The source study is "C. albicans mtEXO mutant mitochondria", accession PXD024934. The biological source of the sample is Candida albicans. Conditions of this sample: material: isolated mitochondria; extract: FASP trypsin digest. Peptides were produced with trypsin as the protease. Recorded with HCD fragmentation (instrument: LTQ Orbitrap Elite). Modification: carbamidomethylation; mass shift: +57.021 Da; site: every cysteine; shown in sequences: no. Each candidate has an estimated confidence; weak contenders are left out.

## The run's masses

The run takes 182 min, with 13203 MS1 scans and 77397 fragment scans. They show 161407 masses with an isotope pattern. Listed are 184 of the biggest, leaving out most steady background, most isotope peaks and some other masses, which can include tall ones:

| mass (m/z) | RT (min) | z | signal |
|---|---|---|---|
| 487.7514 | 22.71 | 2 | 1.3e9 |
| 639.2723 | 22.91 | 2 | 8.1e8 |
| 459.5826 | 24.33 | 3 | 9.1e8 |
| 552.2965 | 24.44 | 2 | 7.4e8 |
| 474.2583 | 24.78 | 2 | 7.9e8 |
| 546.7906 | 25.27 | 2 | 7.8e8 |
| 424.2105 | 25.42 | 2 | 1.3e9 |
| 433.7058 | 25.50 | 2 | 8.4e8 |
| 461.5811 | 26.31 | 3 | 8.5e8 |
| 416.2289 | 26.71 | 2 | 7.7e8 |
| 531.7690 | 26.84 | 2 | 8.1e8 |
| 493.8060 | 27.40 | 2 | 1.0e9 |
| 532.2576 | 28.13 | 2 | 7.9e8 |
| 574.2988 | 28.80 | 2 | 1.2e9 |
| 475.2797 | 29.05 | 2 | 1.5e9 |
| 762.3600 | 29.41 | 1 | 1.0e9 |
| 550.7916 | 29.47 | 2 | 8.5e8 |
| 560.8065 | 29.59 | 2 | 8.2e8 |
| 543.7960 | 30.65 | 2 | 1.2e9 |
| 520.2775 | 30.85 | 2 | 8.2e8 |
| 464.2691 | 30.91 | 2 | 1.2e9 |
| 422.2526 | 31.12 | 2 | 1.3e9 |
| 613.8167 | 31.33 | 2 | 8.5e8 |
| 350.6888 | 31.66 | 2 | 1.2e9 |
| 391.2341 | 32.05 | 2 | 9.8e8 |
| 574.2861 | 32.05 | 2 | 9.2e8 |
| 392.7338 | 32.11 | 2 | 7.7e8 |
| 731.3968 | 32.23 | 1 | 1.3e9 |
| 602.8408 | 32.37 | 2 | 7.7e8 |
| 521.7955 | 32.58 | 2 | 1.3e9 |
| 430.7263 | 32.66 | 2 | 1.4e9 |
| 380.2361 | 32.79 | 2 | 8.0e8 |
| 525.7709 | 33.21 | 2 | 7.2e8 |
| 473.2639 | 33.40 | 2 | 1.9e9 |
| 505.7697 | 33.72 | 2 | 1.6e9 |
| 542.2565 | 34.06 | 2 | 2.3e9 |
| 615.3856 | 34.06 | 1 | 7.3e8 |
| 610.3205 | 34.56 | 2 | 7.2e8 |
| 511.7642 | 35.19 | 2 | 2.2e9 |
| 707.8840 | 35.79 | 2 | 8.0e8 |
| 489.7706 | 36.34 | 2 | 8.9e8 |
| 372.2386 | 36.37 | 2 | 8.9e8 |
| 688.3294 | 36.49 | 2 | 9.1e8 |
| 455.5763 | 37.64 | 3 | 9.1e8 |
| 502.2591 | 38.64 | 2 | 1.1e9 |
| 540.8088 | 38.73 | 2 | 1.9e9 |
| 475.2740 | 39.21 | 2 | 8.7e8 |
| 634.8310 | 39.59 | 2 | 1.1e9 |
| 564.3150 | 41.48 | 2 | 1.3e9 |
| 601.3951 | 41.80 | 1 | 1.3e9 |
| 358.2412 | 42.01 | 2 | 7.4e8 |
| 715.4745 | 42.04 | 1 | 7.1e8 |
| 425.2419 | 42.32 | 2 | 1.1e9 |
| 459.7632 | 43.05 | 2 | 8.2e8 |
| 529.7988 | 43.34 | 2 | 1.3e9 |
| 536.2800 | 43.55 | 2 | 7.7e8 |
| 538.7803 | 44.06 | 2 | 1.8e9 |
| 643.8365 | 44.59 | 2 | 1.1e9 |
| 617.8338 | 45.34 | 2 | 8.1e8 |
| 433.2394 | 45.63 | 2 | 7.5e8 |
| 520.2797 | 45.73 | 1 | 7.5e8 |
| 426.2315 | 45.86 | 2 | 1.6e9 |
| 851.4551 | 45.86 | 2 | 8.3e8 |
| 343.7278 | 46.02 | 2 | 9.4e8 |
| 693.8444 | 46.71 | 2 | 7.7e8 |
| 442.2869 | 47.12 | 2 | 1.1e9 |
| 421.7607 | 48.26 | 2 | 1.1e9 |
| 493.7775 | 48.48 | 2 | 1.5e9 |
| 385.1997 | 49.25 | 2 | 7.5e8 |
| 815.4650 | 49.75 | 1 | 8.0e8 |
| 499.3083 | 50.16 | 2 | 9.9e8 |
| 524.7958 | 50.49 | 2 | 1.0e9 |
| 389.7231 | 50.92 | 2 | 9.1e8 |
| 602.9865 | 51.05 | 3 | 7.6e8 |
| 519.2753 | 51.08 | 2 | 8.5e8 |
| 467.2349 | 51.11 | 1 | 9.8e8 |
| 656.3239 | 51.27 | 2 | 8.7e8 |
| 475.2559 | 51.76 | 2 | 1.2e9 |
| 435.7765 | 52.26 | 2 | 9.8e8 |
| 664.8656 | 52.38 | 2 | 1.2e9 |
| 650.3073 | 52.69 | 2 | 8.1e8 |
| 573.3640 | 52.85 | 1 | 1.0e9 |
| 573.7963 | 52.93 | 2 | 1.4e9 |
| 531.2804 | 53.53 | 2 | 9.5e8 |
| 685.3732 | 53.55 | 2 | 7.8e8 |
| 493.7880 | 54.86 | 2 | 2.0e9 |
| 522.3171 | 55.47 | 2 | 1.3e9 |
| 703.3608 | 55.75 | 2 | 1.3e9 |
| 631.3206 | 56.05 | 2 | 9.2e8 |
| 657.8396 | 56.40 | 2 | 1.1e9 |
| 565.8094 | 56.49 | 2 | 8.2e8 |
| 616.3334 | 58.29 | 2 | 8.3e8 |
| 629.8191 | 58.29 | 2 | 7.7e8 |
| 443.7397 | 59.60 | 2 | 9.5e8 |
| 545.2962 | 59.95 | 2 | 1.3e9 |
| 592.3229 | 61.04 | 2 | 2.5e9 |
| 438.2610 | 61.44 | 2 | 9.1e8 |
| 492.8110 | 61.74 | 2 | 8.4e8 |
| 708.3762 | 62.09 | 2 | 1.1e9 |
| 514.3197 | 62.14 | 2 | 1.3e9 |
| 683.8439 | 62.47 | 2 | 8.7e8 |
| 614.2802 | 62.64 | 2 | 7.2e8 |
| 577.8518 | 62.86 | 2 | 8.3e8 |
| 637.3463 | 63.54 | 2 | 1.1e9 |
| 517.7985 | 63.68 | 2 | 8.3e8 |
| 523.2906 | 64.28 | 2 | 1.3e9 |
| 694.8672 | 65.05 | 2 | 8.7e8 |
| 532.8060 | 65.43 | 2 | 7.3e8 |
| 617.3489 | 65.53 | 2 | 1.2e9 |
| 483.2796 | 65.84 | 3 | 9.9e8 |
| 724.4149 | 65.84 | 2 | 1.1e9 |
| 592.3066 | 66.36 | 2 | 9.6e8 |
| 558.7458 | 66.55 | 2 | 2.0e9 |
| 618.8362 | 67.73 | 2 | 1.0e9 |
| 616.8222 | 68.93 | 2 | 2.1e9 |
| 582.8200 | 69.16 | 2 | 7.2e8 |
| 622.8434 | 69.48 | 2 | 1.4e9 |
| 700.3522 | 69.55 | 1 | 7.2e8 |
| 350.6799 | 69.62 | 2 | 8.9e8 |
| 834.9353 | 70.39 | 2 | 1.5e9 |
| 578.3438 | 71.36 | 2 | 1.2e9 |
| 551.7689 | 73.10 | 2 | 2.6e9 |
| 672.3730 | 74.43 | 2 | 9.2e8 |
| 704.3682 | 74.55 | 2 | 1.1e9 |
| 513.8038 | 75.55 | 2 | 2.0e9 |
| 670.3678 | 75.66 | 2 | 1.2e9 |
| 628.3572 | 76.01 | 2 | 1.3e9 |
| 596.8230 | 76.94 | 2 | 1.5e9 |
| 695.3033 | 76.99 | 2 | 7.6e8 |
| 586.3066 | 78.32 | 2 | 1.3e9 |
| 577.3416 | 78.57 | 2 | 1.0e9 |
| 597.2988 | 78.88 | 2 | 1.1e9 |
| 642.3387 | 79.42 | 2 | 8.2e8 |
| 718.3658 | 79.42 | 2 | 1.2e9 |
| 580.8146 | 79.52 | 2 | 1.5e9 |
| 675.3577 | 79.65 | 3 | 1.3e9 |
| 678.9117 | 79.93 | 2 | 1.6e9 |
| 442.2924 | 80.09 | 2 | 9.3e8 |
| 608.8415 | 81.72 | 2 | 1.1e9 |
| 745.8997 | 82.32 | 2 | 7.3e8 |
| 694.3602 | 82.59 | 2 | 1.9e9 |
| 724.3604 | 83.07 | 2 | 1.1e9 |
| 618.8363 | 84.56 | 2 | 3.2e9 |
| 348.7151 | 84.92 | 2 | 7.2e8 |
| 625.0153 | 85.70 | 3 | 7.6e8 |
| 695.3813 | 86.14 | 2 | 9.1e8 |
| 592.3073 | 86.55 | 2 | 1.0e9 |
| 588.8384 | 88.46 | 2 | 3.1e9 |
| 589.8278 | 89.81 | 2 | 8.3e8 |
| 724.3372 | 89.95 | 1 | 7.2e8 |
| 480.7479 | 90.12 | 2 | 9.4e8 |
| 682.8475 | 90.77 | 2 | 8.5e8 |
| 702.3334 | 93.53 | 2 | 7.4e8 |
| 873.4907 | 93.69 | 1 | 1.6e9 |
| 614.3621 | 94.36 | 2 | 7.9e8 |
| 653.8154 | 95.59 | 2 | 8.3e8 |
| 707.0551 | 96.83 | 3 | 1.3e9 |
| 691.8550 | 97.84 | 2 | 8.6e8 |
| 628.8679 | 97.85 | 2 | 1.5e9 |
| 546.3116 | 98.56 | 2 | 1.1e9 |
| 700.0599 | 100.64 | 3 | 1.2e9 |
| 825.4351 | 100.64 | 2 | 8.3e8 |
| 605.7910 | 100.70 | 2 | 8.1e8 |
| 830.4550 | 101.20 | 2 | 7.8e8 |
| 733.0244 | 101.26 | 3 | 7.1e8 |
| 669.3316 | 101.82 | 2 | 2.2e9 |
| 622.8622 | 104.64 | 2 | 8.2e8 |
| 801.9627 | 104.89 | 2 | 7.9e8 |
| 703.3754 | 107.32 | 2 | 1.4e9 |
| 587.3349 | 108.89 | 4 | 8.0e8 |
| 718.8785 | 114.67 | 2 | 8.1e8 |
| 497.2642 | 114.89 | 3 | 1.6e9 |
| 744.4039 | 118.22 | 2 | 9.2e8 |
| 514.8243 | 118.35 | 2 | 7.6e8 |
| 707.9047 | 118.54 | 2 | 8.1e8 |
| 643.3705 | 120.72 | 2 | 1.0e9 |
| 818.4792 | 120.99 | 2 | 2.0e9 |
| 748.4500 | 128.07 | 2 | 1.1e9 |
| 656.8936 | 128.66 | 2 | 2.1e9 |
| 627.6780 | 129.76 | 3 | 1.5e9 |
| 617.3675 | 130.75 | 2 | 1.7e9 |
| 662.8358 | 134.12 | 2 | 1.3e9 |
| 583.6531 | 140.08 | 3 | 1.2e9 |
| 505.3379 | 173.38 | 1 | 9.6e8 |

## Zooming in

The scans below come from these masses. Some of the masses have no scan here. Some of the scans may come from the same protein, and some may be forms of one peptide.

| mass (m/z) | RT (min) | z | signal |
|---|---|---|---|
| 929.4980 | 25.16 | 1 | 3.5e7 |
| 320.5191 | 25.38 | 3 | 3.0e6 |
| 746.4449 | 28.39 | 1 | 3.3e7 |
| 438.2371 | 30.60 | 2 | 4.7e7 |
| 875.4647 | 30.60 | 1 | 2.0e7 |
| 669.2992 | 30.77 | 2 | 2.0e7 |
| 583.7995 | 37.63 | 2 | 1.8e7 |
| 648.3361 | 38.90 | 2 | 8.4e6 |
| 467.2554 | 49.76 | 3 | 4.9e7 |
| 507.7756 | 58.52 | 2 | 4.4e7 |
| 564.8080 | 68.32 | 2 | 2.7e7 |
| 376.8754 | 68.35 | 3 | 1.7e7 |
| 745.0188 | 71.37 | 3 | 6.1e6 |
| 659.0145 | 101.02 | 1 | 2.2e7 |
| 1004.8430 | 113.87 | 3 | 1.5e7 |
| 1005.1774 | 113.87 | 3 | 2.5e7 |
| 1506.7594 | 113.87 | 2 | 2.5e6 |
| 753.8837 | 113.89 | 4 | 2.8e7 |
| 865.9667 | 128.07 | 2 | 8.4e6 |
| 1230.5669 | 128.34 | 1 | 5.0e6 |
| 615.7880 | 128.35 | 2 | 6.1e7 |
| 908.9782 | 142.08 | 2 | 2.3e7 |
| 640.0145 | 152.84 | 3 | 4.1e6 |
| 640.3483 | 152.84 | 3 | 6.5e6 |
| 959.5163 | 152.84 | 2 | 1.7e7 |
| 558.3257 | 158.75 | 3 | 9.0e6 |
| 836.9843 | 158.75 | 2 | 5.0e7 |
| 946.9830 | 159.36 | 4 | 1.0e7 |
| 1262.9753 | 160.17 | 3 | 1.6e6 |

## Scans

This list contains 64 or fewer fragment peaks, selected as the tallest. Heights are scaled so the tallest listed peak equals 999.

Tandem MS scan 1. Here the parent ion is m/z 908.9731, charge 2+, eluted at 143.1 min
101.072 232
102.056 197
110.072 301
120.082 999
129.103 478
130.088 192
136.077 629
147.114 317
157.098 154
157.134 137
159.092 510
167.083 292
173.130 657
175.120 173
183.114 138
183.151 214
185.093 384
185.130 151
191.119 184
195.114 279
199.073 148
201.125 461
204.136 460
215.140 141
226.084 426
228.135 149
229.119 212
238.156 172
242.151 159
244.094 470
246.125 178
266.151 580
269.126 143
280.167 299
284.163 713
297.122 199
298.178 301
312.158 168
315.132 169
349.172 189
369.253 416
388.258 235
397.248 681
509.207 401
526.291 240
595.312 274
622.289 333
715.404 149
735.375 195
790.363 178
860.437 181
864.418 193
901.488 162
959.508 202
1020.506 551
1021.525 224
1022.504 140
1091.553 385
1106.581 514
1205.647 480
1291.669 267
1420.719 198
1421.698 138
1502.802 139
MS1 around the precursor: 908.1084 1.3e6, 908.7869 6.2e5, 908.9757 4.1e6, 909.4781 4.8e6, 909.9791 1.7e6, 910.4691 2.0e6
Rank 1: ENAPSIVFVDEIDAIGK 99%
Protein: M-AAA protease subunit (CAALFM_C200700WA, Q5AD10)
Identified fragments: 147.114 = y1, 204.136 = y2, 388.258 = y4, 860.437 = y8, 959.508 = y9, 1106.581 = y10, 1205.647 = y11, 1502.802 = y14, 244.094 = b2, 315.132 = b3, 129.103 = y1-H2O, 130.088 = y1-NH3, 226.084 = b2-H2O, 297.122 = b3-H2O, 102.056 = a1, 242.151 = int. AIG, 280.167 = int. PSI-H2O, 298.178 = int. PSI, 397.248 = int. PSIV, 120.082 = F immonium

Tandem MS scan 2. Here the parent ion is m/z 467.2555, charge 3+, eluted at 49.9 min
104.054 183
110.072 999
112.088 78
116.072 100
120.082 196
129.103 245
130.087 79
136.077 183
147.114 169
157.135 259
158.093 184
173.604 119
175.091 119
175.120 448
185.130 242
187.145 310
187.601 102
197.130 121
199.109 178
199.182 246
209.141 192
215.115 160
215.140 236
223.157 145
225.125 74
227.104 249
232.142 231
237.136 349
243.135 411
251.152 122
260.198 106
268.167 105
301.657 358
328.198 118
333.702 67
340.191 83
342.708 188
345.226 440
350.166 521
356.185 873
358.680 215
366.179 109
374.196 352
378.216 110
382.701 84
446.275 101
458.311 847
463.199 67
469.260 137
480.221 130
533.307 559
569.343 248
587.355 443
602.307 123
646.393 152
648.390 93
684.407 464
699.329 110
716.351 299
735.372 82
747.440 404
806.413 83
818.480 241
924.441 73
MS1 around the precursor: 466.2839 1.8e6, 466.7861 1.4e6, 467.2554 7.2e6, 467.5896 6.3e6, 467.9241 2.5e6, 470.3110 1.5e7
Rank 1: HVHIDNPELLGR 99%
Protein: M-AAA protease subunit (CAALFM_C200700WA, Q5AD10)
Identified fragments: 175.120 = y1, 232.142 = y2, 345.226 = y3, 458.311 = y4, 587.355 = y5, 684.407 = y6, 342.708 = y6(2+), 237.136 = b2, 374.196 = b3, 187.601 = b3(2+), 602.307 = b5, 301.657 = b5(2+), 716.351 = b6, 358.680 = b6(2+), 158.093 = y1-NH3, 215.115 = y2-NH3, 328.198 = y3-NH3, 569.343 = y5-H2O, 333.702 = y6-H2O(2+), 356.185 = b3-H2O, 699.329 = b6-NH3, 350.166 = b6-NH3(2+), 924.441 = b8-H2O, 209.141 = a2, 199.109 = int. PE-CO, 215.140 = int. EL-CO, 223.157 = int. HI-CO, 225.125 = int. EL-H2O, 227.104 = int. PE, 243.135 = int. EL, 251.152 = int. HI, 340.191 = int. PEL, 366.179 = int. HID, 480.221 = int. HIDN, 110.072 = H immonium, 112.088 = R-NH3 immonium

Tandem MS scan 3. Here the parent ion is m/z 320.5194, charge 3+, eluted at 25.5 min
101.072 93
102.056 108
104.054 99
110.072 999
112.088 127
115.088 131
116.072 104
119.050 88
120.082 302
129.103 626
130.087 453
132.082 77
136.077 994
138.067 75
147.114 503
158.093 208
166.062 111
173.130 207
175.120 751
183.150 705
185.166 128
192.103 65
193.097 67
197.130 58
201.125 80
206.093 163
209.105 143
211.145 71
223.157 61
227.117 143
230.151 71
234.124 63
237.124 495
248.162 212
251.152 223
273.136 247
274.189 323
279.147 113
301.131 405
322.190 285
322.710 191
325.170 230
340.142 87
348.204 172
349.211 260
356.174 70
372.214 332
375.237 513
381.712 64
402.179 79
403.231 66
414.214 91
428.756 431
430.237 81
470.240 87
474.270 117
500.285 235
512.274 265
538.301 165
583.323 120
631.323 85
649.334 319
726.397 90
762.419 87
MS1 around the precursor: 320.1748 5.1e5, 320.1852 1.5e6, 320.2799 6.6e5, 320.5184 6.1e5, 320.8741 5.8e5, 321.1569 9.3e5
Rank 1: VPIHYTTK with an M+1 precursor 99%
Protein: M-AAA protease subunit (CAALFM_C200700WA, Q5AD10)
Identified fragments: 147.114 = y1, 248.162 = y2, 349.211 = y3, 512.274 = y4, 649.334 = y5, 325.170 = y5(2+), 762.419 = y6, 381.712 = y6(2+), 430.237 = y7(2+), 197.130 = b2, 129.103 = y1-H2O, 130.087 = y1-NH3, 230.151 = y2-H2O, 116.072 = y2-NH3(2+), 631.323 = y5-H2O, 348.204 = int. PIH, 402.179 = int. HYT, 414.214 = int. IHY, 110.072 = H immonium, 136.077 = Y immonium

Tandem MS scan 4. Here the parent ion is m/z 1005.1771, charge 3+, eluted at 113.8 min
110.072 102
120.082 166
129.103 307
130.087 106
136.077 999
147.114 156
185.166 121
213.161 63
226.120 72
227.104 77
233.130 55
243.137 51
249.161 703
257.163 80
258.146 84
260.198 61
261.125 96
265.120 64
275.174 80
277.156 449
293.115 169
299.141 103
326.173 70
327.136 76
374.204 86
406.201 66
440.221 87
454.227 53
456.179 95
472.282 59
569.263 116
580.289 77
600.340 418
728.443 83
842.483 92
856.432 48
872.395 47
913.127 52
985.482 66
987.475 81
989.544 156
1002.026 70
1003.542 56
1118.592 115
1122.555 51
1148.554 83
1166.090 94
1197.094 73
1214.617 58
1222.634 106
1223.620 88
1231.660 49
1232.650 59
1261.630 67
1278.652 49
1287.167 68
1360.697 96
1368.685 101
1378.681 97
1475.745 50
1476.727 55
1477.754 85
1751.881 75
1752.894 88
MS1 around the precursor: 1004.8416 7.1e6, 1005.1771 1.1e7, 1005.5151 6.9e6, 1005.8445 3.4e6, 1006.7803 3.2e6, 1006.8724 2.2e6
Rank 1: IYYELSNQHLYLDELEFNKPEVQK with an M+1 precursor 99%
Protein: M-AAA protease subunit (CAALFM_C200700WA, Q5AD10)
Identified fragments: 147.114 = y1, 275.174 = y2, 600.340 = y5, 728.443 = y6, 842.483 = y7, 989.544 = y8, 1118.592 = y9, 1231.660 = y10, 1360.697 = y11, 1475.745 = y12, 1751.881 = y14, 1166.090 = y19(2+), 1222.634 = y20(2+), 1287.167 = y21(2+), 1368.685 = y22(2+), 277.156 = b2, 440.221 = b3, 569.263 = b4, 1148.554 = b9, 1261.630 = b10, 129.103 = y1-H2O, 130.087 = y1-NH3, 257.163 = y2-H2O, 258.146 = y2-NH3, 243.137 = y4-H2O(2+), 1278.652 = y21-NH3(2+), 249.161 = a2, 227.104 = int. PE, 265.120 = int. YE-CO, 293.115 = int. YE, 299.141 = int. YY-CO, 326.173 = int. PEV, 327.136 = int. YY, 406.201 = int. YEL, 456.179 = int. YYE, 110.072 = H immonium, 120.082 = F immonium, 136.077 = Y immonium, 1752.894 = y14+i

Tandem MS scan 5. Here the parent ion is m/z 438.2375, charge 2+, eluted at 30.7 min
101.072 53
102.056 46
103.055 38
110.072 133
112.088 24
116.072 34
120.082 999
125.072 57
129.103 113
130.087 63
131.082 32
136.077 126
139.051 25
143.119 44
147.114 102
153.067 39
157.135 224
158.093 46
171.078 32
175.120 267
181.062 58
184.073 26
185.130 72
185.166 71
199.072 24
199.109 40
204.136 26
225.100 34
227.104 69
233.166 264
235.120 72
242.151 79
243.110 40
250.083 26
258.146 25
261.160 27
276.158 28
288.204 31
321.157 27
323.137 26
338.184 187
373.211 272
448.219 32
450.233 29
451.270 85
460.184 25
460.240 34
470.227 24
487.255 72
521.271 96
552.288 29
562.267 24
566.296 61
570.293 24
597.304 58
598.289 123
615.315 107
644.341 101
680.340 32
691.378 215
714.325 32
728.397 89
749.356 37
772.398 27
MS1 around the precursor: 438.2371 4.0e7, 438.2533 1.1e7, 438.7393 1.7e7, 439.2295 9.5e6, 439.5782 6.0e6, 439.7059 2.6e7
Rank 1: FLQNPEK 98%
Protein: M-AAA protease subunit (CAALFM_C200700WA, Q5AD10)
Identified fragments: 147.114 = y1, 276.158 = y2, 373.211 = y3, 487.255 = y4, 615.315 = y5, 728.397 = y6, 261.160 = b2, 129.103 = y1-H2O, 130.087 = y1-NH3, 258.146 = y2-H2O, 470.227 = y4-NH3, 597.304 = y5-H2O, 598.289 = y5-NH3, 233.166 = a2, 199.109 = int. PE-CO, 227.104 = int. PE, 242.151 = int. LQ, 243.110 = int. QN, 101.072 = Q immonium, 102.056 = E immonium, 120.082 = F immonium

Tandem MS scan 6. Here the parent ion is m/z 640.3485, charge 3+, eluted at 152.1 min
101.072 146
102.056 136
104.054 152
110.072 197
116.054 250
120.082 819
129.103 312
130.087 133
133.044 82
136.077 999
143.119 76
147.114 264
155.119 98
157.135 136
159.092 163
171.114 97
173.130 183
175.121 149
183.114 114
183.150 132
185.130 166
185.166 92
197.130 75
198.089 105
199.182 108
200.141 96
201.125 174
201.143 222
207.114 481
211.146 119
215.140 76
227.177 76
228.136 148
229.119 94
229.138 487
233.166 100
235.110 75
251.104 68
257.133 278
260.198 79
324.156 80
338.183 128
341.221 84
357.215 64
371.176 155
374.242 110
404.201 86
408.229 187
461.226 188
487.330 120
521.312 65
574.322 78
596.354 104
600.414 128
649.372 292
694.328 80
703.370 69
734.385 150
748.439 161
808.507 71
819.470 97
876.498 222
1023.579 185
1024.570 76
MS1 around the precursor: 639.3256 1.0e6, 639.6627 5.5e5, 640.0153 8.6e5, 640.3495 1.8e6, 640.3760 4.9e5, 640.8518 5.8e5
Rank 1: SFPLCPPEYNLLINLK with an M+1 precursor 90%
Protein: M-AAA protease subunit (CAALFM_C200700WA, Q5AD10)
Identified fragments: 147.114 = y1, 260.198 = y2, 374.242 = y3, 487.330 = y4, 600.414 = y5, 235.110 = b2, 129.103 = y1-H2O, 130.087 = y1-NH3, 357.215 = y3-NH3, 207.114 = a2, 324.156 = int. PPE, 341.221 = int. NLL, 371.176 = int. PLC, 694.328 = int. PLCPPE, 102.056 = E immonium, 120.082 = F immonium, 133.044 = C(cam) immonium, 136.077 = Y immonium

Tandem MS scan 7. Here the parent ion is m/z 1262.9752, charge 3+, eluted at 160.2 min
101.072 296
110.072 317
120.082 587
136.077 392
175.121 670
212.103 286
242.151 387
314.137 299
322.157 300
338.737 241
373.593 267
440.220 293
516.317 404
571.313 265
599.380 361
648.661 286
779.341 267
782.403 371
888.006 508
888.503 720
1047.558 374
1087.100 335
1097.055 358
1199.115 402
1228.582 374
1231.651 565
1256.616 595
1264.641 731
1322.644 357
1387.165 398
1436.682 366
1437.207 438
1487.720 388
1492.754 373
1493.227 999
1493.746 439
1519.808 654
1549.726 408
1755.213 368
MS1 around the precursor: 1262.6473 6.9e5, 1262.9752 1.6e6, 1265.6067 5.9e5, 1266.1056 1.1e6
Rank 1: ETTLNQLLVEMDGFDTSDHVVVLAGTNRPDILDR with an M+3 precursor 50%; else ETTLNQLLVEMDGFDTSDHVVVLAGTN[Deamidated]RPDILDR with an M+2 precursor 5%
Protein: M-AAA protease subunit (CAALFM_C200700WA, Q5AD10), if the peptide is right
Identified fragments (best match): 175.121 = y1, 516.317 = y4, 888.006 = y16(2+), 1199.115 = y22(2+), 1256.616 = y23(2+), 1492.754 = y27(2+), 314.137 = b3-H2O, 782.403 = b7-H2O, 242.151 = int. LAG, 101.072 = Q immonium, 110.072 = H immonium, 120.082 = F immonium, 888.503 = y16(2+)+i

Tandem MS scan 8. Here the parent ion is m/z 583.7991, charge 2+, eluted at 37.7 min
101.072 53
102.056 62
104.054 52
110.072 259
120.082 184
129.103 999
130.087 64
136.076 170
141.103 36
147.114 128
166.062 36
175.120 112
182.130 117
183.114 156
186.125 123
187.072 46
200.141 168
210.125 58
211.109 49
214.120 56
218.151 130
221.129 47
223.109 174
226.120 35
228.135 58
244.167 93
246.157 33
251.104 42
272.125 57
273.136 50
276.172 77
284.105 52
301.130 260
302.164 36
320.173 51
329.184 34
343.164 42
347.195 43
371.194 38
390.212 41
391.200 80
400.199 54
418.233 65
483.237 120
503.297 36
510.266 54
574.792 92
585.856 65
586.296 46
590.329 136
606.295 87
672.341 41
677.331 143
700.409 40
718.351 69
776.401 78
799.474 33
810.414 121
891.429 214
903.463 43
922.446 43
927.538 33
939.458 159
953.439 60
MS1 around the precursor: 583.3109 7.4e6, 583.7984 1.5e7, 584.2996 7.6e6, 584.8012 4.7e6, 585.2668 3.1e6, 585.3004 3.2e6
Rank 1: FKDVAGMAEAK 99%
Protein: M-AAA protease subunit (CAALFM_C200700WA, Q5AD10)
Identified fragments: 147.114 = y1, 218.151 = y2, 347.195 = y3, 418.233 = y4, 606.295 = y6, 677.331 = y7, 776.401 = y8, 891.429 = y9, 510.266 = y10(2+), 276.172 = b2, 391.200 = b3, 129.103 = y1-H2O, 130.087 = y1-NH3, 200.141 = y2-H2O, 329.184 = y3-H2O, 574.792 = p-H2O(2+), 228.135 = int. VAG, 272.125 = int. AEA, 343.164 = int. DVAG, 102.056 = E immonium, 104.054 = M immonium, 120.082 = F immonium

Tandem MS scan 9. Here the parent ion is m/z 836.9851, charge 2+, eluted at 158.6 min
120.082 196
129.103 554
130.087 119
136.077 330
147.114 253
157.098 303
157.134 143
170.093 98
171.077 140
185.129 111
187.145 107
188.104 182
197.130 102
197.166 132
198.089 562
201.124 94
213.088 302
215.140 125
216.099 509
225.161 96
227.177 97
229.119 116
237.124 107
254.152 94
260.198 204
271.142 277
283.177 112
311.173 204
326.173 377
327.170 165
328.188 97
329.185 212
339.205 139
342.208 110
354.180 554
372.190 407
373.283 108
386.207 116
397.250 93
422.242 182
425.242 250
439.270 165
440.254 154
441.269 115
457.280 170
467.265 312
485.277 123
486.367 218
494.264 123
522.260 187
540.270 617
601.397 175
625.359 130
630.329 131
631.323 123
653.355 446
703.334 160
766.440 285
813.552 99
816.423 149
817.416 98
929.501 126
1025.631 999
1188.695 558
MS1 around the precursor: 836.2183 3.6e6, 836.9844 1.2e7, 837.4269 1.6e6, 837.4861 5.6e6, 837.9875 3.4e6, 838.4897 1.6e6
Rank 1: GVNTLYPDLVDIIIK 99%
Protein: M-AAA protease subunit (CAALFM_C200700WA, Q5AD10)
Identified fragments: 147.114 = y1, 260.198 = y2, 373.283 = y3, 486.367 = y4, 601.397 = y5, 813.552 = y7, 1025.631 = y9, 1188.695 = y10, 157.098 = b2, 271.142 = b3, 372.190 = b4, 485.277 = b5, 130.087 = y1-NH3, 354.180 = b4-H2O, 467.265 = b5-H2O, 630.329 = b6-H2O, 129.103 = a2, 457.280 = a5, 187.145 = int. TL-CO, 188.104 = int. NT-CO, 197.130 = int. TL-H2O, 198.089 = int. NT-H2O, 201.124 = int. DL-CO, 213.088 = int. PD, 215.140 = int. TL, 216.099 = int. NT, 227.177 = int. II, 229.119 = int. DL, 311.173 = int. NTL-H2O, 326.173 = int. PDL, 328.188 = int. DLV, 329.185 = int. NTL, 342.208 = int. DII, 425.242 = int. PDLV, 540.270 = int. PDLVD, 653.355 = int. PDLVDI, 136.077 = Y immonium

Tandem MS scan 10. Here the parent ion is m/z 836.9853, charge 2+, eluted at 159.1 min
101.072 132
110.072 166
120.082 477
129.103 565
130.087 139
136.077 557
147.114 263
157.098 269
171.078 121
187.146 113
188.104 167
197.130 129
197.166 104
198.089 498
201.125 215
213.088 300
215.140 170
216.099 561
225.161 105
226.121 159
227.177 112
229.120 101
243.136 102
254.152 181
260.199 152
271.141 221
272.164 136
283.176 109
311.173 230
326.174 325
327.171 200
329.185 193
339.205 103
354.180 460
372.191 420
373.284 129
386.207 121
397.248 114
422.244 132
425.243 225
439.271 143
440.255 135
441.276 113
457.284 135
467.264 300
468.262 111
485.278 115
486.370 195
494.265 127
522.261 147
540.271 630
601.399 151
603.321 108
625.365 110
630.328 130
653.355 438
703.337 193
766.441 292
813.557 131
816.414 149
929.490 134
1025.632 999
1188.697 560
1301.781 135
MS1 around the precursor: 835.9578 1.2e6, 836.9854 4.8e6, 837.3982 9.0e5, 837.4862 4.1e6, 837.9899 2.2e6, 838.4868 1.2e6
Same precursor as scan 9. Shared peaks include scan 9's y1, y2, y3, y4, y5, y7, y9 and y10.
Rank 1: GVNTLYPDLVDIIIK 99%
Protein: M-AAA protease subunit (CAALFM_C200700WA, Q5AD10)
Identified fragments: 147.114 = y1, 260.199 = y2, 373.284 = y3, 486.370 = y4, 601.399 = y5, 813.557 = y7, 1025.632 = y9, 1188.697 = y10, 1301.781 = y11, 157.098 = b2, 271.141 = b3, 372.191 = b4, 485.278 = b5, 130.087 = y1-NH3, 354.180 = b4-H2O, 467.264 = b5-H2O, 630.328 = b6-H2O, 129.103 = a2, 457.284 = a5, 187.146 = int. TL-CO, 188.104 = int. NT-CO, 197.130 = int. TL-H2O, 198.089 = int. NT-H2O, 201.125 = int. DL-CO, 213.088 = int. PD, 215.140 = int. TL, 216.099 = int. NT, 227.177 = int. II, 229.120 = int. DL, 311.173 = int. NTL-H2O, 326.174 = int. PDL, 329.185 = int. NTL, 425.243 = int. PDLV, 441.276 = int. LVDI, 540.271 = int. PDLVD, 653.355 = int. PDLVDI, 136.077 = Y immonium

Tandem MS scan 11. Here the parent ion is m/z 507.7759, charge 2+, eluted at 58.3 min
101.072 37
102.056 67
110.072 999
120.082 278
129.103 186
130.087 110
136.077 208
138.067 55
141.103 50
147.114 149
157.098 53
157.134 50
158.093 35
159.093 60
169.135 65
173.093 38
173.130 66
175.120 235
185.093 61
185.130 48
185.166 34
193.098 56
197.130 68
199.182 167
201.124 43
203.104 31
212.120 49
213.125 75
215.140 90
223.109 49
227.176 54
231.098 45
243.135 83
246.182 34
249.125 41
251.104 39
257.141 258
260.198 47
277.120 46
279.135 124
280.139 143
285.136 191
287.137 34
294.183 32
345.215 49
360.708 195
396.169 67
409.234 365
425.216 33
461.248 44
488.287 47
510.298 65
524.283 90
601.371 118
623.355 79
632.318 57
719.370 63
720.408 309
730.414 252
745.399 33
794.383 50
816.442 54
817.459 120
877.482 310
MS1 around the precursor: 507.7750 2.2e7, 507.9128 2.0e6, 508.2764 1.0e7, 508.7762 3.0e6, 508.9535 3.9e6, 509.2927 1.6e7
Rank 1: HFELAIER 99%
Protein: M-AAA protease subunit (CAALFM_C200700WA, Q5AD10)
Identified fragments: 175.120 = y1, 488.287 = y4, 601.371 = y5, 730.414 = y6, 877.482 = y7, 285.136 = b2, 158.093 = y1-NH3, 287.137 = y2-NH3, 396.169 = b3-H2O, 257.141 = a2, 102.056 = E immonium, 110.072 = H immonium, 120.082 = F immonium

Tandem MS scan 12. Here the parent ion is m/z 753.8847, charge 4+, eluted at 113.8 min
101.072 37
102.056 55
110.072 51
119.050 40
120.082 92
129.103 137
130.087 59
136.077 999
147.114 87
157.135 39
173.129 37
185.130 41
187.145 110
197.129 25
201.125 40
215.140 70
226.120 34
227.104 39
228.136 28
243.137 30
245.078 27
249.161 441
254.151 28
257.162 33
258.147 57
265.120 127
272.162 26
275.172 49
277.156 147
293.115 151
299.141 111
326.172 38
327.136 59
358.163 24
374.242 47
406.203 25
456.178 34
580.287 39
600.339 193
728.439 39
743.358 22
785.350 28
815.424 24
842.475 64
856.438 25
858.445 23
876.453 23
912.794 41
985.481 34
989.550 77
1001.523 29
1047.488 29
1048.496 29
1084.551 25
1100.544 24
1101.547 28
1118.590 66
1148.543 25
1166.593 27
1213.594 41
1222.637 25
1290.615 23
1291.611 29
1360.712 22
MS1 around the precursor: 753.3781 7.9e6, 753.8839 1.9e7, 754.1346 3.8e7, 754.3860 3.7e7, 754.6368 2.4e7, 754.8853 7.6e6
Rank 1: IYYELSNQHLYLDELEFNKPEVQK 99%
Protein: M-AAA protease subunit (CAALFM_C200700WA, Q5AD10)
Identified fragments: 147.114 = y1, 275.172 = y2, 374.242 = y3, 600.339 = y5, 728.439 = y6, 842.475 = y7, 989.550 = y8, 1118.590 = y9, 1360.712 = y11, 876.453 = y14(2+), 1001.523 = y16(2+), 1222.637 = y20(2+), 815.424 = y20(3+), 858.445 = y21(3+), 912.794 = y22(3+), 277.156 = b2, 1148.543 = b9, 129.103 = y1-H2O, 130.087 = y1-NH3, 257.162 = y2-H2O, 258.147 = y2-NH3, 249.161 = a2, 173.129 = int. LS-CO, 201.125 = int. LS, 215.140 = int. EL-CO, 227.104 = int. PE, 228.136 = int. VQ, 243.137 = int. EL, 245.078 = int. DE, 265.120 = int. YE-CO, 293.115 = int. YE, 299.141 = int. YY-CO, 326.172 = int. PEV, 327.136 = int. YY, 358.163 = int. LDE, 406.203 = int. YEL, 456.178 = int. YYE, 101.072 = Q immonium, 102.056 = E immonium, 110.072 = H immonium, 120.082 = F immonium, 136.077 = Y immonium

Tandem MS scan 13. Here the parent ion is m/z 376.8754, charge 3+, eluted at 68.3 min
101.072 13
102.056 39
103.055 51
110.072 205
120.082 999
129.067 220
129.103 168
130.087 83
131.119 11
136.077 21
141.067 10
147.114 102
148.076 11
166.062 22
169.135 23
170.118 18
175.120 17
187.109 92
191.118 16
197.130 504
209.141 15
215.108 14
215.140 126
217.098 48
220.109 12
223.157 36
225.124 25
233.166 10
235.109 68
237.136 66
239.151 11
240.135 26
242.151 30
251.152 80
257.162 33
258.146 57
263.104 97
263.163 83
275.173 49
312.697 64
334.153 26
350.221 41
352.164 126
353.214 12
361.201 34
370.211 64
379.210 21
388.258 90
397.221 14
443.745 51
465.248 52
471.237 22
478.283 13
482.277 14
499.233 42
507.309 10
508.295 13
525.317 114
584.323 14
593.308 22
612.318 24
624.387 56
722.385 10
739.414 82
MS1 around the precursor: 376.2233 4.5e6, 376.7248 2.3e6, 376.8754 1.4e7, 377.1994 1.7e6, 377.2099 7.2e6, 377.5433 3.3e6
Rank 1: EIFDVHLQK 99%
Protein: M-AAA protease subunit (CAALFM_C200700WA, Q5AD10)
Identified fragments: 147.114 = y1, 275.173 = y2, 388.258 = y3, 525.317 = y4, 263.163 = y4(2+), 624.387 = y5, 312.697 = y5(2+), 739.414 = y6, 370.211 = y6(2+), 443.745 = y7(2+), 129.103 = y1-H2O, 130.087 = y1-NH3, 257.162 = y2-H2O, 258.146 = y2-NH3, 507.309 = y4-H2O, 508.295 = y4-NH3, 722.385 = y6-NH3, 225.124 = b2-H2O, 102.056 = a1, 215.140 = a2, 209.141 = int. VH-CO, 223.157 = int. HL-CO, 235.109 = int. FD-CO, 237.136 = int. VH, 242.151 = int. LQ, 251.152 = int. HL, 263.104 = int. FD, 350.221 = int. VHL, 352.164 = int. DVH, 379.210 = int. HLQ, 465.248 = int. DVHL, 478.283 = int. VHLQ, 499.233 = int. FDVH, 101.072 = Q immonium, 110.072 = H immonium, 120.082 = F immonium

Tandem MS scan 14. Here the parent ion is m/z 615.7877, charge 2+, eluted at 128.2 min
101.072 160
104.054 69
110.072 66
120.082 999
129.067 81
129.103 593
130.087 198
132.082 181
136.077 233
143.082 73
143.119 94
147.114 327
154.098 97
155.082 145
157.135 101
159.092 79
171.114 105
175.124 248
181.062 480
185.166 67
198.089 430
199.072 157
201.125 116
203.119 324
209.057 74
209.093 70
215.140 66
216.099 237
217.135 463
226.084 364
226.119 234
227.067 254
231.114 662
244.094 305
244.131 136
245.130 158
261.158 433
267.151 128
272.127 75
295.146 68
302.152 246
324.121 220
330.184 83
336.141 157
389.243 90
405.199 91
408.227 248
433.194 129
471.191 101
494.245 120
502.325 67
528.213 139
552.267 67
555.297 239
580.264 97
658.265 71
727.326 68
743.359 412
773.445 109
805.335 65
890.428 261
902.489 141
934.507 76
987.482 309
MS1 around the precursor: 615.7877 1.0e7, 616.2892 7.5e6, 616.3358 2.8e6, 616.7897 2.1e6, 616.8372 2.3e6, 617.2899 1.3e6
Rank 1: QDPFGMFFNK 99%
Protein: M-AAA protease subunit (CAALFM_C200700WA, Q5AD10)
Identified fragments: 147.114 = y1, 261.158 = y2, 408.227 = y3, 555.297 = y4, 743.359 = y6, 890.428 = y7, 987.482 = y8, 494.245 = y8(2+), 244.094 = b2, 129.103 = y1-H2O, 130.087 = y1-NH3, 244.131 = y2-NH3, 226.084 = b2-H2O, 227.067 = b2-NH3, 324.121 = b3-NH3, 471.191 = b4-NH3, 528.213 = b5-NH3, 658.265 = b6-H2O, 805.335 = b7-H2O, 101.072 = a1, 216.099 = a2, 217.135 = int. PF-CO, 245.130 = int. PF, 267.151 = int. FF-CO, 295.146 = int. FF, 302.152 = int. PFG, 336.141 = int. FGM, 433.194 = int. PFGM, 580.264 = int. PFGMF, 104.054 = M immonium, 120.082 = F immonium

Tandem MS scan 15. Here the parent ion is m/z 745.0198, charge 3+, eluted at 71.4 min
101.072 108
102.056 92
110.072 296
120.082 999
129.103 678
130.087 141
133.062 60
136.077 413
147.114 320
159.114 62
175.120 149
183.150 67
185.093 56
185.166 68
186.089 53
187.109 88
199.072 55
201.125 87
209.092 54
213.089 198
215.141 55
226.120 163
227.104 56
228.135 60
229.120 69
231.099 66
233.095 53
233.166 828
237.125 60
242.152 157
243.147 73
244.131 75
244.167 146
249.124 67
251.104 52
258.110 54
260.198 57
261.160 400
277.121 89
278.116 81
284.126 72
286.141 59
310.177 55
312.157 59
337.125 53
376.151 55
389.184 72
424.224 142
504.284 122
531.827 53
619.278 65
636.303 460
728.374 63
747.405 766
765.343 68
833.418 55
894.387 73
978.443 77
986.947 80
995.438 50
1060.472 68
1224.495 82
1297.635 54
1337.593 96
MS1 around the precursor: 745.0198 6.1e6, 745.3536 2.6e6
Rank 1: LFETYNKLDNTEEPDYNK 99%
Protein: M-AAA protease subunit (CAALFM_C200700WA, Q5AD10)
Identified fragments: 147.114 = y1, 424.224 = y3, 636.303 = y5, 765.343 = y6, 894.387 = y7, 995.438 = y8, 1224.495 = y10, 1337.593 = y11, 1060.472 = y17(2+), 261.160 = b2, 986.947 = b16(2+), 129.103 = y1-H2O, 130.087 = y1-NH3, 244.131 = y2-NH3, 619.278 = y5-NH3, 243.147 = b2-H2O, 978.443 = b16-NH3(2+), 233.166 = a2, 185.093 = int. PD-CO, 201.125 = int. LD-CO, 209.092 = int. EP-H2O, 213.089 = int. PD, 227.104 = int. EP, 229.120 = int. LD, 231.099 = int. ET, 249.124 = int. FE-CO, 277.121 = int. FE, 278.116 = int. YN, 376.151 = int. PDY, 102.056 = E immonium, 120.082 = F immonium, 136.077 = Y immonium

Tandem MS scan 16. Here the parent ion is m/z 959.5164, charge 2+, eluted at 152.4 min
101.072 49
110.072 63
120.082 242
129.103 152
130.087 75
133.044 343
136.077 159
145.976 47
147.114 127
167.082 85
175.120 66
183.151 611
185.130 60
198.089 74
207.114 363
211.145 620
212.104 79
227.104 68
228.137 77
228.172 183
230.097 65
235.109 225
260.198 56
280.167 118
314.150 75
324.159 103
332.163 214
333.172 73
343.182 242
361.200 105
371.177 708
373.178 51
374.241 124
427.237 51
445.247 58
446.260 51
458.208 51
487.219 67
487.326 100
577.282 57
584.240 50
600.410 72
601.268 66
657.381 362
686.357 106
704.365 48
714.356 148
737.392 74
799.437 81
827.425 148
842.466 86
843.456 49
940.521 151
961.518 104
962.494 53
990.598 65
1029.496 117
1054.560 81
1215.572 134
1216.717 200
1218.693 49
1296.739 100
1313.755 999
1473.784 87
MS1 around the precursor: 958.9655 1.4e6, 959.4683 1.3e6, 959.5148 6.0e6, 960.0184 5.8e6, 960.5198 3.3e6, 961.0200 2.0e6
Rank 1: SFPLCPPEYNLLINLK 99%
Protein: M-AAA protease subunit (CAALFM_C200700WA, Q5AD10)
Identified fragments: 147.114 = y1, 260.198 = y2, 374.241 = y3, 487.326 = y4, 600.410 = y5, 990.598 = y8, 1313.755 = y11, 657.381 = y11(2+), 1473.784 = y12, 737.392 = y12(2+), 842.466 = y14(2+), 235.109 = b2, 332.163 = b3, 445.247 = b4, 129.103 = y1-H2O, 130.087 = y1-NH3, 1296.739 = y11-NH3, 314.150 = b3-H2O, 427.237 = b4-H2O, 207.114 = a2, 183.151 = int. PL-CO, 211.145 = int. PL, 227.104 = int. PE, 228.137 = int. NL, 324.159 = int. PPE, 371.177 = int. PLC, 487.219 = int. PPEY, 601.268 = int. PPEYN, 120.082 = F immonium, 133.044 = C(cam) immonium, 136.077 = Y immonium

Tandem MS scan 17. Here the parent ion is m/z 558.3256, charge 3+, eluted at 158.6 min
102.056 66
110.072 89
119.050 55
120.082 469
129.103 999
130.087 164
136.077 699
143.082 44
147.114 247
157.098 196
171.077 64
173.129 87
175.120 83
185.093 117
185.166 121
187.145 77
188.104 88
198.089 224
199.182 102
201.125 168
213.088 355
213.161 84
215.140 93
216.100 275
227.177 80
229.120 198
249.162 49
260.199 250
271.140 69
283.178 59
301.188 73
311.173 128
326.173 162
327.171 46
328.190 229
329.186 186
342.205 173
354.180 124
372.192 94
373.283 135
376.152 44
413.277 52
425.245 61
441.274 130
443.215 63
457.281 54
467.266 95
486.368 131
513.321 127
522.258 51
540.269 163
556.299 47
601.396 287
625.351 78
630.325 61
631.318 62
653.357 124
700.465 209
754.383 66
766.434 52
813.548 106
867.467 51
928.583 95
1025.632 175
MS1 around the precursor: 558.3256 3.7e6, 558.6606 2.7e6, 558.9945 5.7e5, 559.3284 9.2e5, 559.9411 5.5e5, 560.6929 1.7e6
Same neutral mass as scan 9, at another charge and at about the same time. Shared peaks include scan 9's b4, y1, y2, y3, y4, y5, y7 and y9.
Rank 1: GVNTLYPDLVDIIIK 99%
Protein: M-AAA protease subunit (CAALFM_C200700WA, Q5AD10)
Identified fragments: 147.114 = y1, 260.199 = y2, 373.283 = y3, 187.145 = y3(2+), 486.368 = y4, 601.396 = y5, 700.465 = y6, 813.548 = y7, 928.583 = y8, 1025.632 = y9, 513.321 = y9(2+), 157.098 = b2, 271.140 = b3, 372.192 = b4, 130.087 = y1-NH3, 354.180 = b4-H2O, 467.266 = b5-H2O, 630.325 = b6-H2O, 631.318 = b6-NH3, 129.103 = a2, 185.093 = int. PD-CO, 185.166 = int. LV-CO, 188.104 = int. NT-CO, 198.089 = int. NT-H2O, 199.182 = int. II-CO, 201.125 = int. DL-CO, 213.088 = int. PD, 213.161 = int. LV, 215.140 = int. TL, 216.100 = int. NT, 227.177 = int. II, 229.120 = int. DL, 311.173 = int. NTL-H2O, 326.173 = int. PDL, 328.190 = int. DLV, 329.186 = int. NTL, 342.205 = int. DII, 376.152 = int. YPD, 425.245 = int. PDLV, 441.274 = int. LVDI, 443.215 = int. DLVD, 540.269 = int. PDLVD, 653.357 = int. PDLVDI, 136.077 = Y immonium

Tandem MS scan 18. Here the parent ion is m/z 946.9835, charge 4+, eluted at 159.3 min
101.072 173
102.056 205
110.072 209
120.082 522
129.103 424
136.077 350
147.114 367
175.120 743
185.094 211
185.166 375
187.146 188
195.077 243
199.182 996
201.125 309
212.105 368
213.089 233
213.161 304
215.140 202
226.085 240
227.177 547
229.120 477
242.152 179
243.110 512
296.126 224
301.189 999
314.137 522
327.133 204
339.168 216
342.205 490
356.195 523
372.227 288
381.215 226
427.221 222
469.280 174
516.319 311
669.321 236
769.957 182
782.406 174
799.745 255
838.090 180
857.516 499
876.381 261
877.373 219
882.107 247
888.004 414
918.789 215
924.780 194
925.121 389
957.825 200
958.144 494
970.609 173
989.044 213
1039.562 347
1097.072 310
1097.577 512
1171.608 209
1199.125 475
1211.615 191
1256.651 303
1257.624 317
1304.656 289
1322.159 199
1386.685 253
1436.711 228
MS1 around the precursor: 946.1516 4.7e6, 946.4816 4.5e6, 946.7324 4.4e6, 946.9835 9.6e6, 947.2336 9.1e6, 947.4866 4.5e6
Rank 1: ETTLNQLLVEMDGFDTSDHVVVLAGTNRPDILDR with an M+1 precursor 90%
Protein: M-AAA protease subunit (CAALFM_C200700WA, Q5AD10)
Identified fragments: 175.120 = y1, 516.319 = y4, 769.957 = y14(2+), 888.004 = y16(2+), 989.044 = y18(2+), 1039.562 = y19(2+), 1097.072 = y20(2+), 1199.125 = y22(2+), 799.745 = y22(3+), 1256.651 = y23(2+), 838.090 = y23(3+), 1322.159 = y24(2+), 1386.685 = y25(2+), 924.780 = y25(3+), 957.825 = y26(3+), 356.195 = y6-NH3(2+), 213.089 = b2-H2O, 314.137 = b3-H2O, 427.221 = b4-H2O, 669.321 = b6-H2O, 782.406 = b7-H2O, 102.056 = a1, 242.152 = int. LAG, 342.205 = int. LVE, 469.280 = int. LNQL, 101.072 = Q immonium, 110.072 = H immonium, 120.082 = F immonium, 925.121 = y25(3+)+i, 1097.577 = y20(2+)+i

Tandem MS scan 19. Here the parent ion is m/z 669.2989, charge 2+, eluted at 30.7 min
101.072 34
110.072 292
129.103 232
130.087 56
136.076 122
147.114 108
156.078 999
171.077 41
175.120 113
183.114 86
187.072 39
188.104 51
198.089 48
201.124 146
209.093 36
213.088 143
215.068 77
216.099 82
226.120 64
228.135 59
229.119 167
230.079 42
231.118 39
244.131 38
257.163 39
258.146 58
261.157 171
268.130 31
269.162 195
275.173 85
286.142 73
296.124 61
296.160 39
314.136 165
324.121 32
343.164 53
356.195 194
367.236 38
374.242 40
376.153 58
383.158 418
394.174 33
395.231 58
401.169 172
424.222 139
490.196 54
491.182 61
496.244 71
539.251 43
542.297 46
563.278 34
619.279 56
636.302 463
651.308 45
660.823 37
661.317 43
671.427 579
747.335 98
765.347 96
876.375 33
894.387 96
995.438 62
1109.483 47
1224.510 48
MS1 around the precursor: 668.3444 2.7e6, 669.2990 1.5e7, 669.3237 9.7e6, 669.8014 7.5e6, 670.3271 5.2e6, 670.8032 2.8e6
Compared with scan 15, this peptide measures about 895.45 Da lighter. The peaks in common include scan 15's y1, y3, y5, y6, y7, y8 and y10.
Rank 1: LDNTEEPDYNK 99%
Protein: M-AAA protease subunit (CAALFM_C200700WA, Q5AD10)
Identified fragments: 147.114 = y1, 261.157 = y2, 424.222 = y3, 539.251 = y4, 636.302 = y5, 765.347 = y6, 894.387 = y7, 995.438 = y8, 1109.483 = y9, 1224.510 = y10, 229.119 = b2, 343.164 = b3, 129.103 = y1-H2O, 130.087 = y1-NH3, 244.131 = y2-NH3, 619.279 = y5-NH3, 747.335 = y6-H2O, 876.375 = y7-H2O, 201.124 = a2, 376.153 = int. PDY, 490.196 = int. PDYN, 136.076 = Y immonium

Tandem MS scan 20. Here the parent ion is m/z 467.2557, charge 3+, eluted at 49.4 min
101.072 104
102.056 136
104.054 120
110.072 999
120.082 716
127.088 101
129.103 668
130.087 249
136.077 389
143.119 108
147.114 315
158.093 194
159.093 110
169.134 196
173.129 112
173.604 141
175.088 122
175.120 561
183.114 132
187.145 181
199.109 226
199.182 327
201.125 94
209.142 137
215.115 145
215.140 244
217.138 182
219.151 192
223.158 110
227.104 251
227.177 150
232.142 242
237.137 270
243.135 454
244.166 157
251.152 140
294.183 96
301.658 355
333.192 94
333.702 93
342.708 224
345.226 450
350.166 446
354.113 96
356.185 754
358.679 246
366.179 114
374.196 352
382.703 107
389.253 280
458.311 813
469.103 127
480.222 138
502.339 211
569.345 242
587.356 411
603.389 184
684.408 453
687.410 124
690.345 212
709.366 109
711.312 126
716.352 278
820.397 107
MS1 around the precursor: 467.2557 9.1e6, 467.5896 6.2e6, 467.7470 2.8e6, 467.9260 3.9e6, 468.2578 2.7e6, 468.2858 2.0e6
The same precursor as scan 2. Recurring here: scan 2's b6(2+), y1, y2, y3, y4, y5, y6 and y6(2+).
Rank 1: HVHIDNPELLGR 99%
Protein: M-AAA protease subunit (CAALFM_C200700WA, Q5AD10)
Identified fragments: 175.120 = y1, 232.142 = y2, 345.226 = y3, 458.311 = y4, 587.356 = y5, 294.183 = y5(2+), 684.408 = y6, 342.708 = y6(2+), 237.137 = b2, 374.196 = b3, 301.658 = b5(2+), 716.352 = b6, 358.679 = b6(2+), 158.093 = y1-NH3, 215.115 = y2-NH3, 569.345 = y5-H2O, 333.702 = y6-H2O(2+), 356.185 = b3-H2O, 350.166 = b6-NH3(2+), 209.142 = a2, 199.109 = int. PE-CO, 199.182 = int. LL-CO, 215.140 = int. EL-CO, 223.158 = int. HI-CO, 227.104 = int. PE, 227.177 = int. LL, 243.135 = int. EL, 251.152 = int. HI, 366.179 = int. HID, 480.222 = int. HIDN, 102.056 = E immonium, 110.072 = H immonium

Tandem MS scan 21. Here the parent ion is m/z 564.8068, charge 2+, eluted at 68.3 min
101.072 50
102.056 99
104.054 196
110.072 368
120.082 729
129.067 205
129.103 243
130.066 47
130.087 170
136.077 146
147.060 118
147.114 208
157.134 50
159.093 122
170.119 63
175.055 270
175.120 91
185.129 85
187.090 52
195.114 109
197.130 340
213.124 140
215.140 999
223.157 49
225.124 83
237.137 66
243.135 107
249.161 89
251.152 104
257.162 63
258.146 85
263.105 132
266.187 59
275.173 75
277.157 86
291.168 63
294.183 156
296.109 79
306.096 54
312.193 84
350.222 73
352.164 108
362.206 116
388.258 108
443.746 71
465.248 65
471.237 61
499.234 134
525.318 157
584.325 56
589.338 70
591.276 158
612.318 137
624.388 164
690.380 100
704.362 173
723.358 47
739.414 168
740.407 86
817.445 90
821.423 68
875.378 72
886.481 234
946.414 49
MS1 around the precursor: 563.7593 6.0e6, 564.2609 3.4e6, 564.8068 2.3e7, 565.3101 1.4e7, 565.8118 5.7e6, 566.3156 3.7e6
The same neutral mass as scan 13, in a different charge state and at about the same time. Shared peaks include that scan's y1, y2, y3, y4, y5, y6 and y7(2+).
Rank 1: EIFDVHLQK 99%
Protein: M-AAA protease subunit (CAALFM_C200700WA, Q5AD10)
Identified fragments: 147.114 = y1, 275.173 = y2, 388.258 = y3, 525.318 = y4, 624.388 = y5, 739.414 = y6, 886.481 = y7, 443.746 = y7(2+), 243.135 = b2, 129.103 = y1-H2O, 130.087 = y1-NH3, 257.162 = y2-H2O, 258.146 = y2-NH3, 225.124 = b2-H2O, 102.056 = a1, 215.140 = a2, 362.206 = a3, 223.157 = int. HL-CO, 237.137 = int. VH, 251.152 = int. HL, 263.105 = int. FD, 350.222 = int. VHL, 352.164 = int. DVH, 465.248 = int. DVHL, 499.234 = int. FDVH, 101.072 = Q immonium, 110.072 = H immonium, 120.082 = F immonium

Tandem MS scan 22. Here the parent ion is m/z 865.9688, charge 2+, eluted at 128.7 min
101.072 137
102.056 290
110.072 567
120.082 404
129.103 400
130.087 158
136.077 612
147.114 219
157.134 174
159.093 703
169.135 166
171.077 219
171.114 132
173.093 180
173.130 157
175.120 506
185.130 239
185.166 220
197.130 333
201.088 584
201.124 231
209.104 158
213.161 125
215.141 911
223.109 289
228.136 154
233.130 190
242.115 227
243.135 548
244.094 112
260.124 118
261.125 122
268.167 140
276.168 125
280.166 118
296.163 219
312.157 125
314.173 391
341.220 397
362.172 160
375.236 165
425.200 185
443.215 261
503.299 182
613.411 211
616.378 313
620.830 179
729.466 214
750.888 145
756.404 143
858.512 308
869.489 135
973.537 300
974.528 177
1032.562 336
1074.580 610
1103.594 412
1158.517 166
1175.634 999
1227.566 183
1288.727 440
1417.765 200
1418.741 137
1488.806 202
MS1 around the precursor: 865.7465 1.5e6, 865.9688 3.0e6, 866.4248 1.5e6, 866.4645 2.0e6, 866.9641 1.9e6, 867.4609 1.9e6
Rank 1: ELAELTTDEILQTVR 99%
Protein: M-AAA protease subunit (CAALFM_C200700WA, Q5AD10)
Identified fragments: 175.120 = y1, 375.236 = y3, 503.299 = y4, 616.378 = y5, 729.466 = y6, 858.512 = y7, 973.537 = y8, 1074.580 = y9, 1175.634 = y10, 1288.727 = y11, 1417.765 = y12, 1488.806 = y13, 243.135 = b2, 314.173 = b3, 443.215 = b4, 296.163 = b3-H2O, 425.200 = b4-H2O, 102.056 = a1, 215.141 = a2, 157.134 = int. LA-CO, 173.093 = int. AE-CO, 173.130 = int. TV-CO, 185.130 = int. LA, 201.088 = int. AE, 201.124 = int. TV, 101.072 = Q immonium

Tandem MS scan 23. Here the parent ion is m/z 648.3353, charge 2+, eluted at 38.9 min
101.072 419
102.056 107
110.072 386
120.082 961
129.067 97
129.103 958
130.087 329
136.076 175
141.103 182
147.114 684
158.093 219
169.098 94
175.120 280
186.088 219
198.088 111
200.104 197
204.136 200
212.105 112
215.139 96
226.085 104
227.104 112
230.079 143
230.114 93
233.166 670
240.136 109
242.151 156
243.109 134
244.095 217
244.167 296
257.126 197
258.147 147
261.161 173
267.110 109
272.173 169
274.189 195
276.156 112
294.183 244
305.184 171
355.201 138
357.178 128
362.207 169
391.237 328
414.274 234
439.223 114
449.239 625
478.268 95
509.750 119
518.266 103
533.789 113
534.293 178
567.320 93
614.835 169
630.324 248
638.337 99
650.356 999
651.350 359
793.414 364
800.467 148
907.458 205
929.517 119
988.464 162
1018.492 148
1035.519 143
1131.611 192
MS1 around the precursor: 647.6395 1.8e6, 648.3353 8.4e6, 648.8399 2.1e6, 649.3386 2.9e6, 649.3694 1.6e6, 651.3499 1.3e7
Against scan 5, this peptide measures about 420.20 Da heavier. Shared peaks include that scan's b2, y1 and y2. Moved by the same mass: scan 5's y3 to 793.414 (y6 here), y4 to 907.458 (y7 here), y5 to 1035.519 (y8 here).
Rank 1: FLQNPEKYEK 90%
Protein: M-AAA protease subunit (CAALFM_C200700WA, Q5AD10)
Identified fragments: 147.114 = y1, 276.156 = y2, 439.223 = y3, 567.320 = y4, 793.414 = y6, 907.458 = y7, 1035.519 = y8, 518.266 = y8(2+), 261.161 = b2, 129.103 = y1-H2O, 130.087 = y1-NH3, 258.147 = y2-H2O, 1018.492 = y8-NH3, 509.750 = y8-NH3(2+), 233.166 = a2, 355.201 = int. PEK, 101.072 = Q immonium, 102.056 = E immonium, 120.082 = F immonium, 136.076 = Y immonium

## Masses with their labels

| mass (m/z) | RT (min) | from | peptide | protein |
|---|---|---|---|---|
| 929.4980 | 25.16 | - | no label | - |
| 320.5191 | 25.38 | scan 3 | VPIHYTTK with an M+1 precursor | M-AAA protease subunit (Q5AD10) |
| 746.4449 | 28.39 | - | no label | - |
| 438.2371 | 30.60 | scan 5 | FLQNPEK | M-AAA protease subunit (Q5AD10) |
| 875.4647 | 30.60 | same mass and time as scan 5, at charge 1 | FLQNPEK | M-AAA protease subunit (Q5AD10) |
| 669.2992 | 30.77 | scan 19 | LDNTEEPDYNK | M-AAA protease subunit (Q5AD10) |
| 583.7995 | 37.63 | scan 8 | FKDVAGMAEAK | M-AAA protease subunit (Q5AD10) |
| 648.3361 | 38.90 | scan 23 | FLQNPEKYEK | M-AAA protease subunit (Q5AD10) |
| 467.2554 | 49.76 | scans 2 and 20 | HVHIDNPELLGR | M-AAA protease subunit (Q5AD10) |
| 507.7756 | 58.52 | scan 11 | HFELAIER | M-AAA protease subunit (Q5AD10) |
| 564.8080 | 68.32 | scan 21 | EIFDVHLQK | M-AAA protease subunit (Q5AD10) |
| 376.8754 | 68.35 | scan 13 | EIFDVHLQK | M-AAA protease subunit (Q5AD10) |
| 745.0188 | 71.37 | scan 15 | LFETYNKLDNTEEPDYNK | M-AAA protease subunit (Q5AD10) |
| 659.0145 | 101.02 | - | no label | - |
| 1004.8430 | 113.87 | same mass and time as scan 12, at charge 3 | IYYELSNQHLYLDELEFNKPEVQK | M-AAA protease subunit (Q5AD10) |
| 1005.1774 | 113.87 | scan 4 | IYYELSNQHLYLDELEFNKPEVQK with an M+1 precursor | M-AAA protease subunit (Q5AD10) |
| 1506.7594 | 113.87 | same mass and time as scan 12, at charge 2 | IYYELSNQHLYLDELEFNKPEVQK | M-AAA protease subunit (Q5AD10) |
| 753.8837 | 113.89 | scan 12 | IYYELSNQHLYLDELEFNKPEVQK | M-AAA protease subunit (Q5AD10) |
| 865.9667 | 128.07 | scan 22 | ELAELTTDEILQTVR | M-AAA protease subunit (Q5AD10) |
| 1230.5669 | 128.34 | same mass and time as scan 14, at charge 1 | QDPFGMFFNK | M-AAA protease subunit (Q5AD10) |
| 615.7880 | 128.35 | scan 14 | QDPFGMFFNK | M-AAA protease subunit (Q5AD10) |
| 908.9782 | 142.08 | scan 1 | ENAPSIVFVDEIDAIGK | M-AAA protease subunit (Q5AD10) |
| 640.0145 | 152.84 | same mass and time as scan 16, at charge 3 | SFPLCPPEYNLLINLK | M-AAA protease subunit (Q5AD10) |
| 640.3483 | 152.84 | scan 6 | SFPLCPPEYNLLINLK with an M+1 precursor | M-AAA protease subunit (Q5AD10) |
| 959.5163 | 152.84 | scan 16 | SFPLCPPEYNLLINLK | M-AAA protease subunit (Q5AD10) |
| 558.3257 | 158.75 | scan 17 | GVNTLYPDLVDIIIK | M-AAA protease subunit (Q5AD10) |
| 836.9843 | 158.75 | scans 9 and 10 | GVNTLYPDLVDIIIK | M-AAA protease subunit (Q5AD10) |
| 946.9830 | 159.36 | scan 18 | ETTLNQLLVEMDGFDTSDHVVVLAGTNRPDILDR with an M+1 precursor | M-AAA protease subunit (Q5AD10) |
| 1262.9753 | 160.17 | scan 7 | ETTLNQLLVEMDGFDTSDHVVVLAGTNRPDILDR with an M+3 precursor (uncertain) | M-AAA protease subunit (Q5AD10), if the peptide is right |

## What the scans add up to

- Scans 1, 2, 3, 4, 5, 6, 8, 9, 10, 11, 12, 13, 14, 15, 16, 17, 18, 19, 20, 21, 22 and 23: 16 peptides of M-AAA protease subunit (CAALFM_C200700WA, Q5AD10). These scans cover residues 17-31, 43-99, 133-148, 163-172, 308-315, 372-382, 391-400, 463-479, 494-527, 538-549, 551-559 and 609-616 of its 846 residues. Scan 7 may belong here too.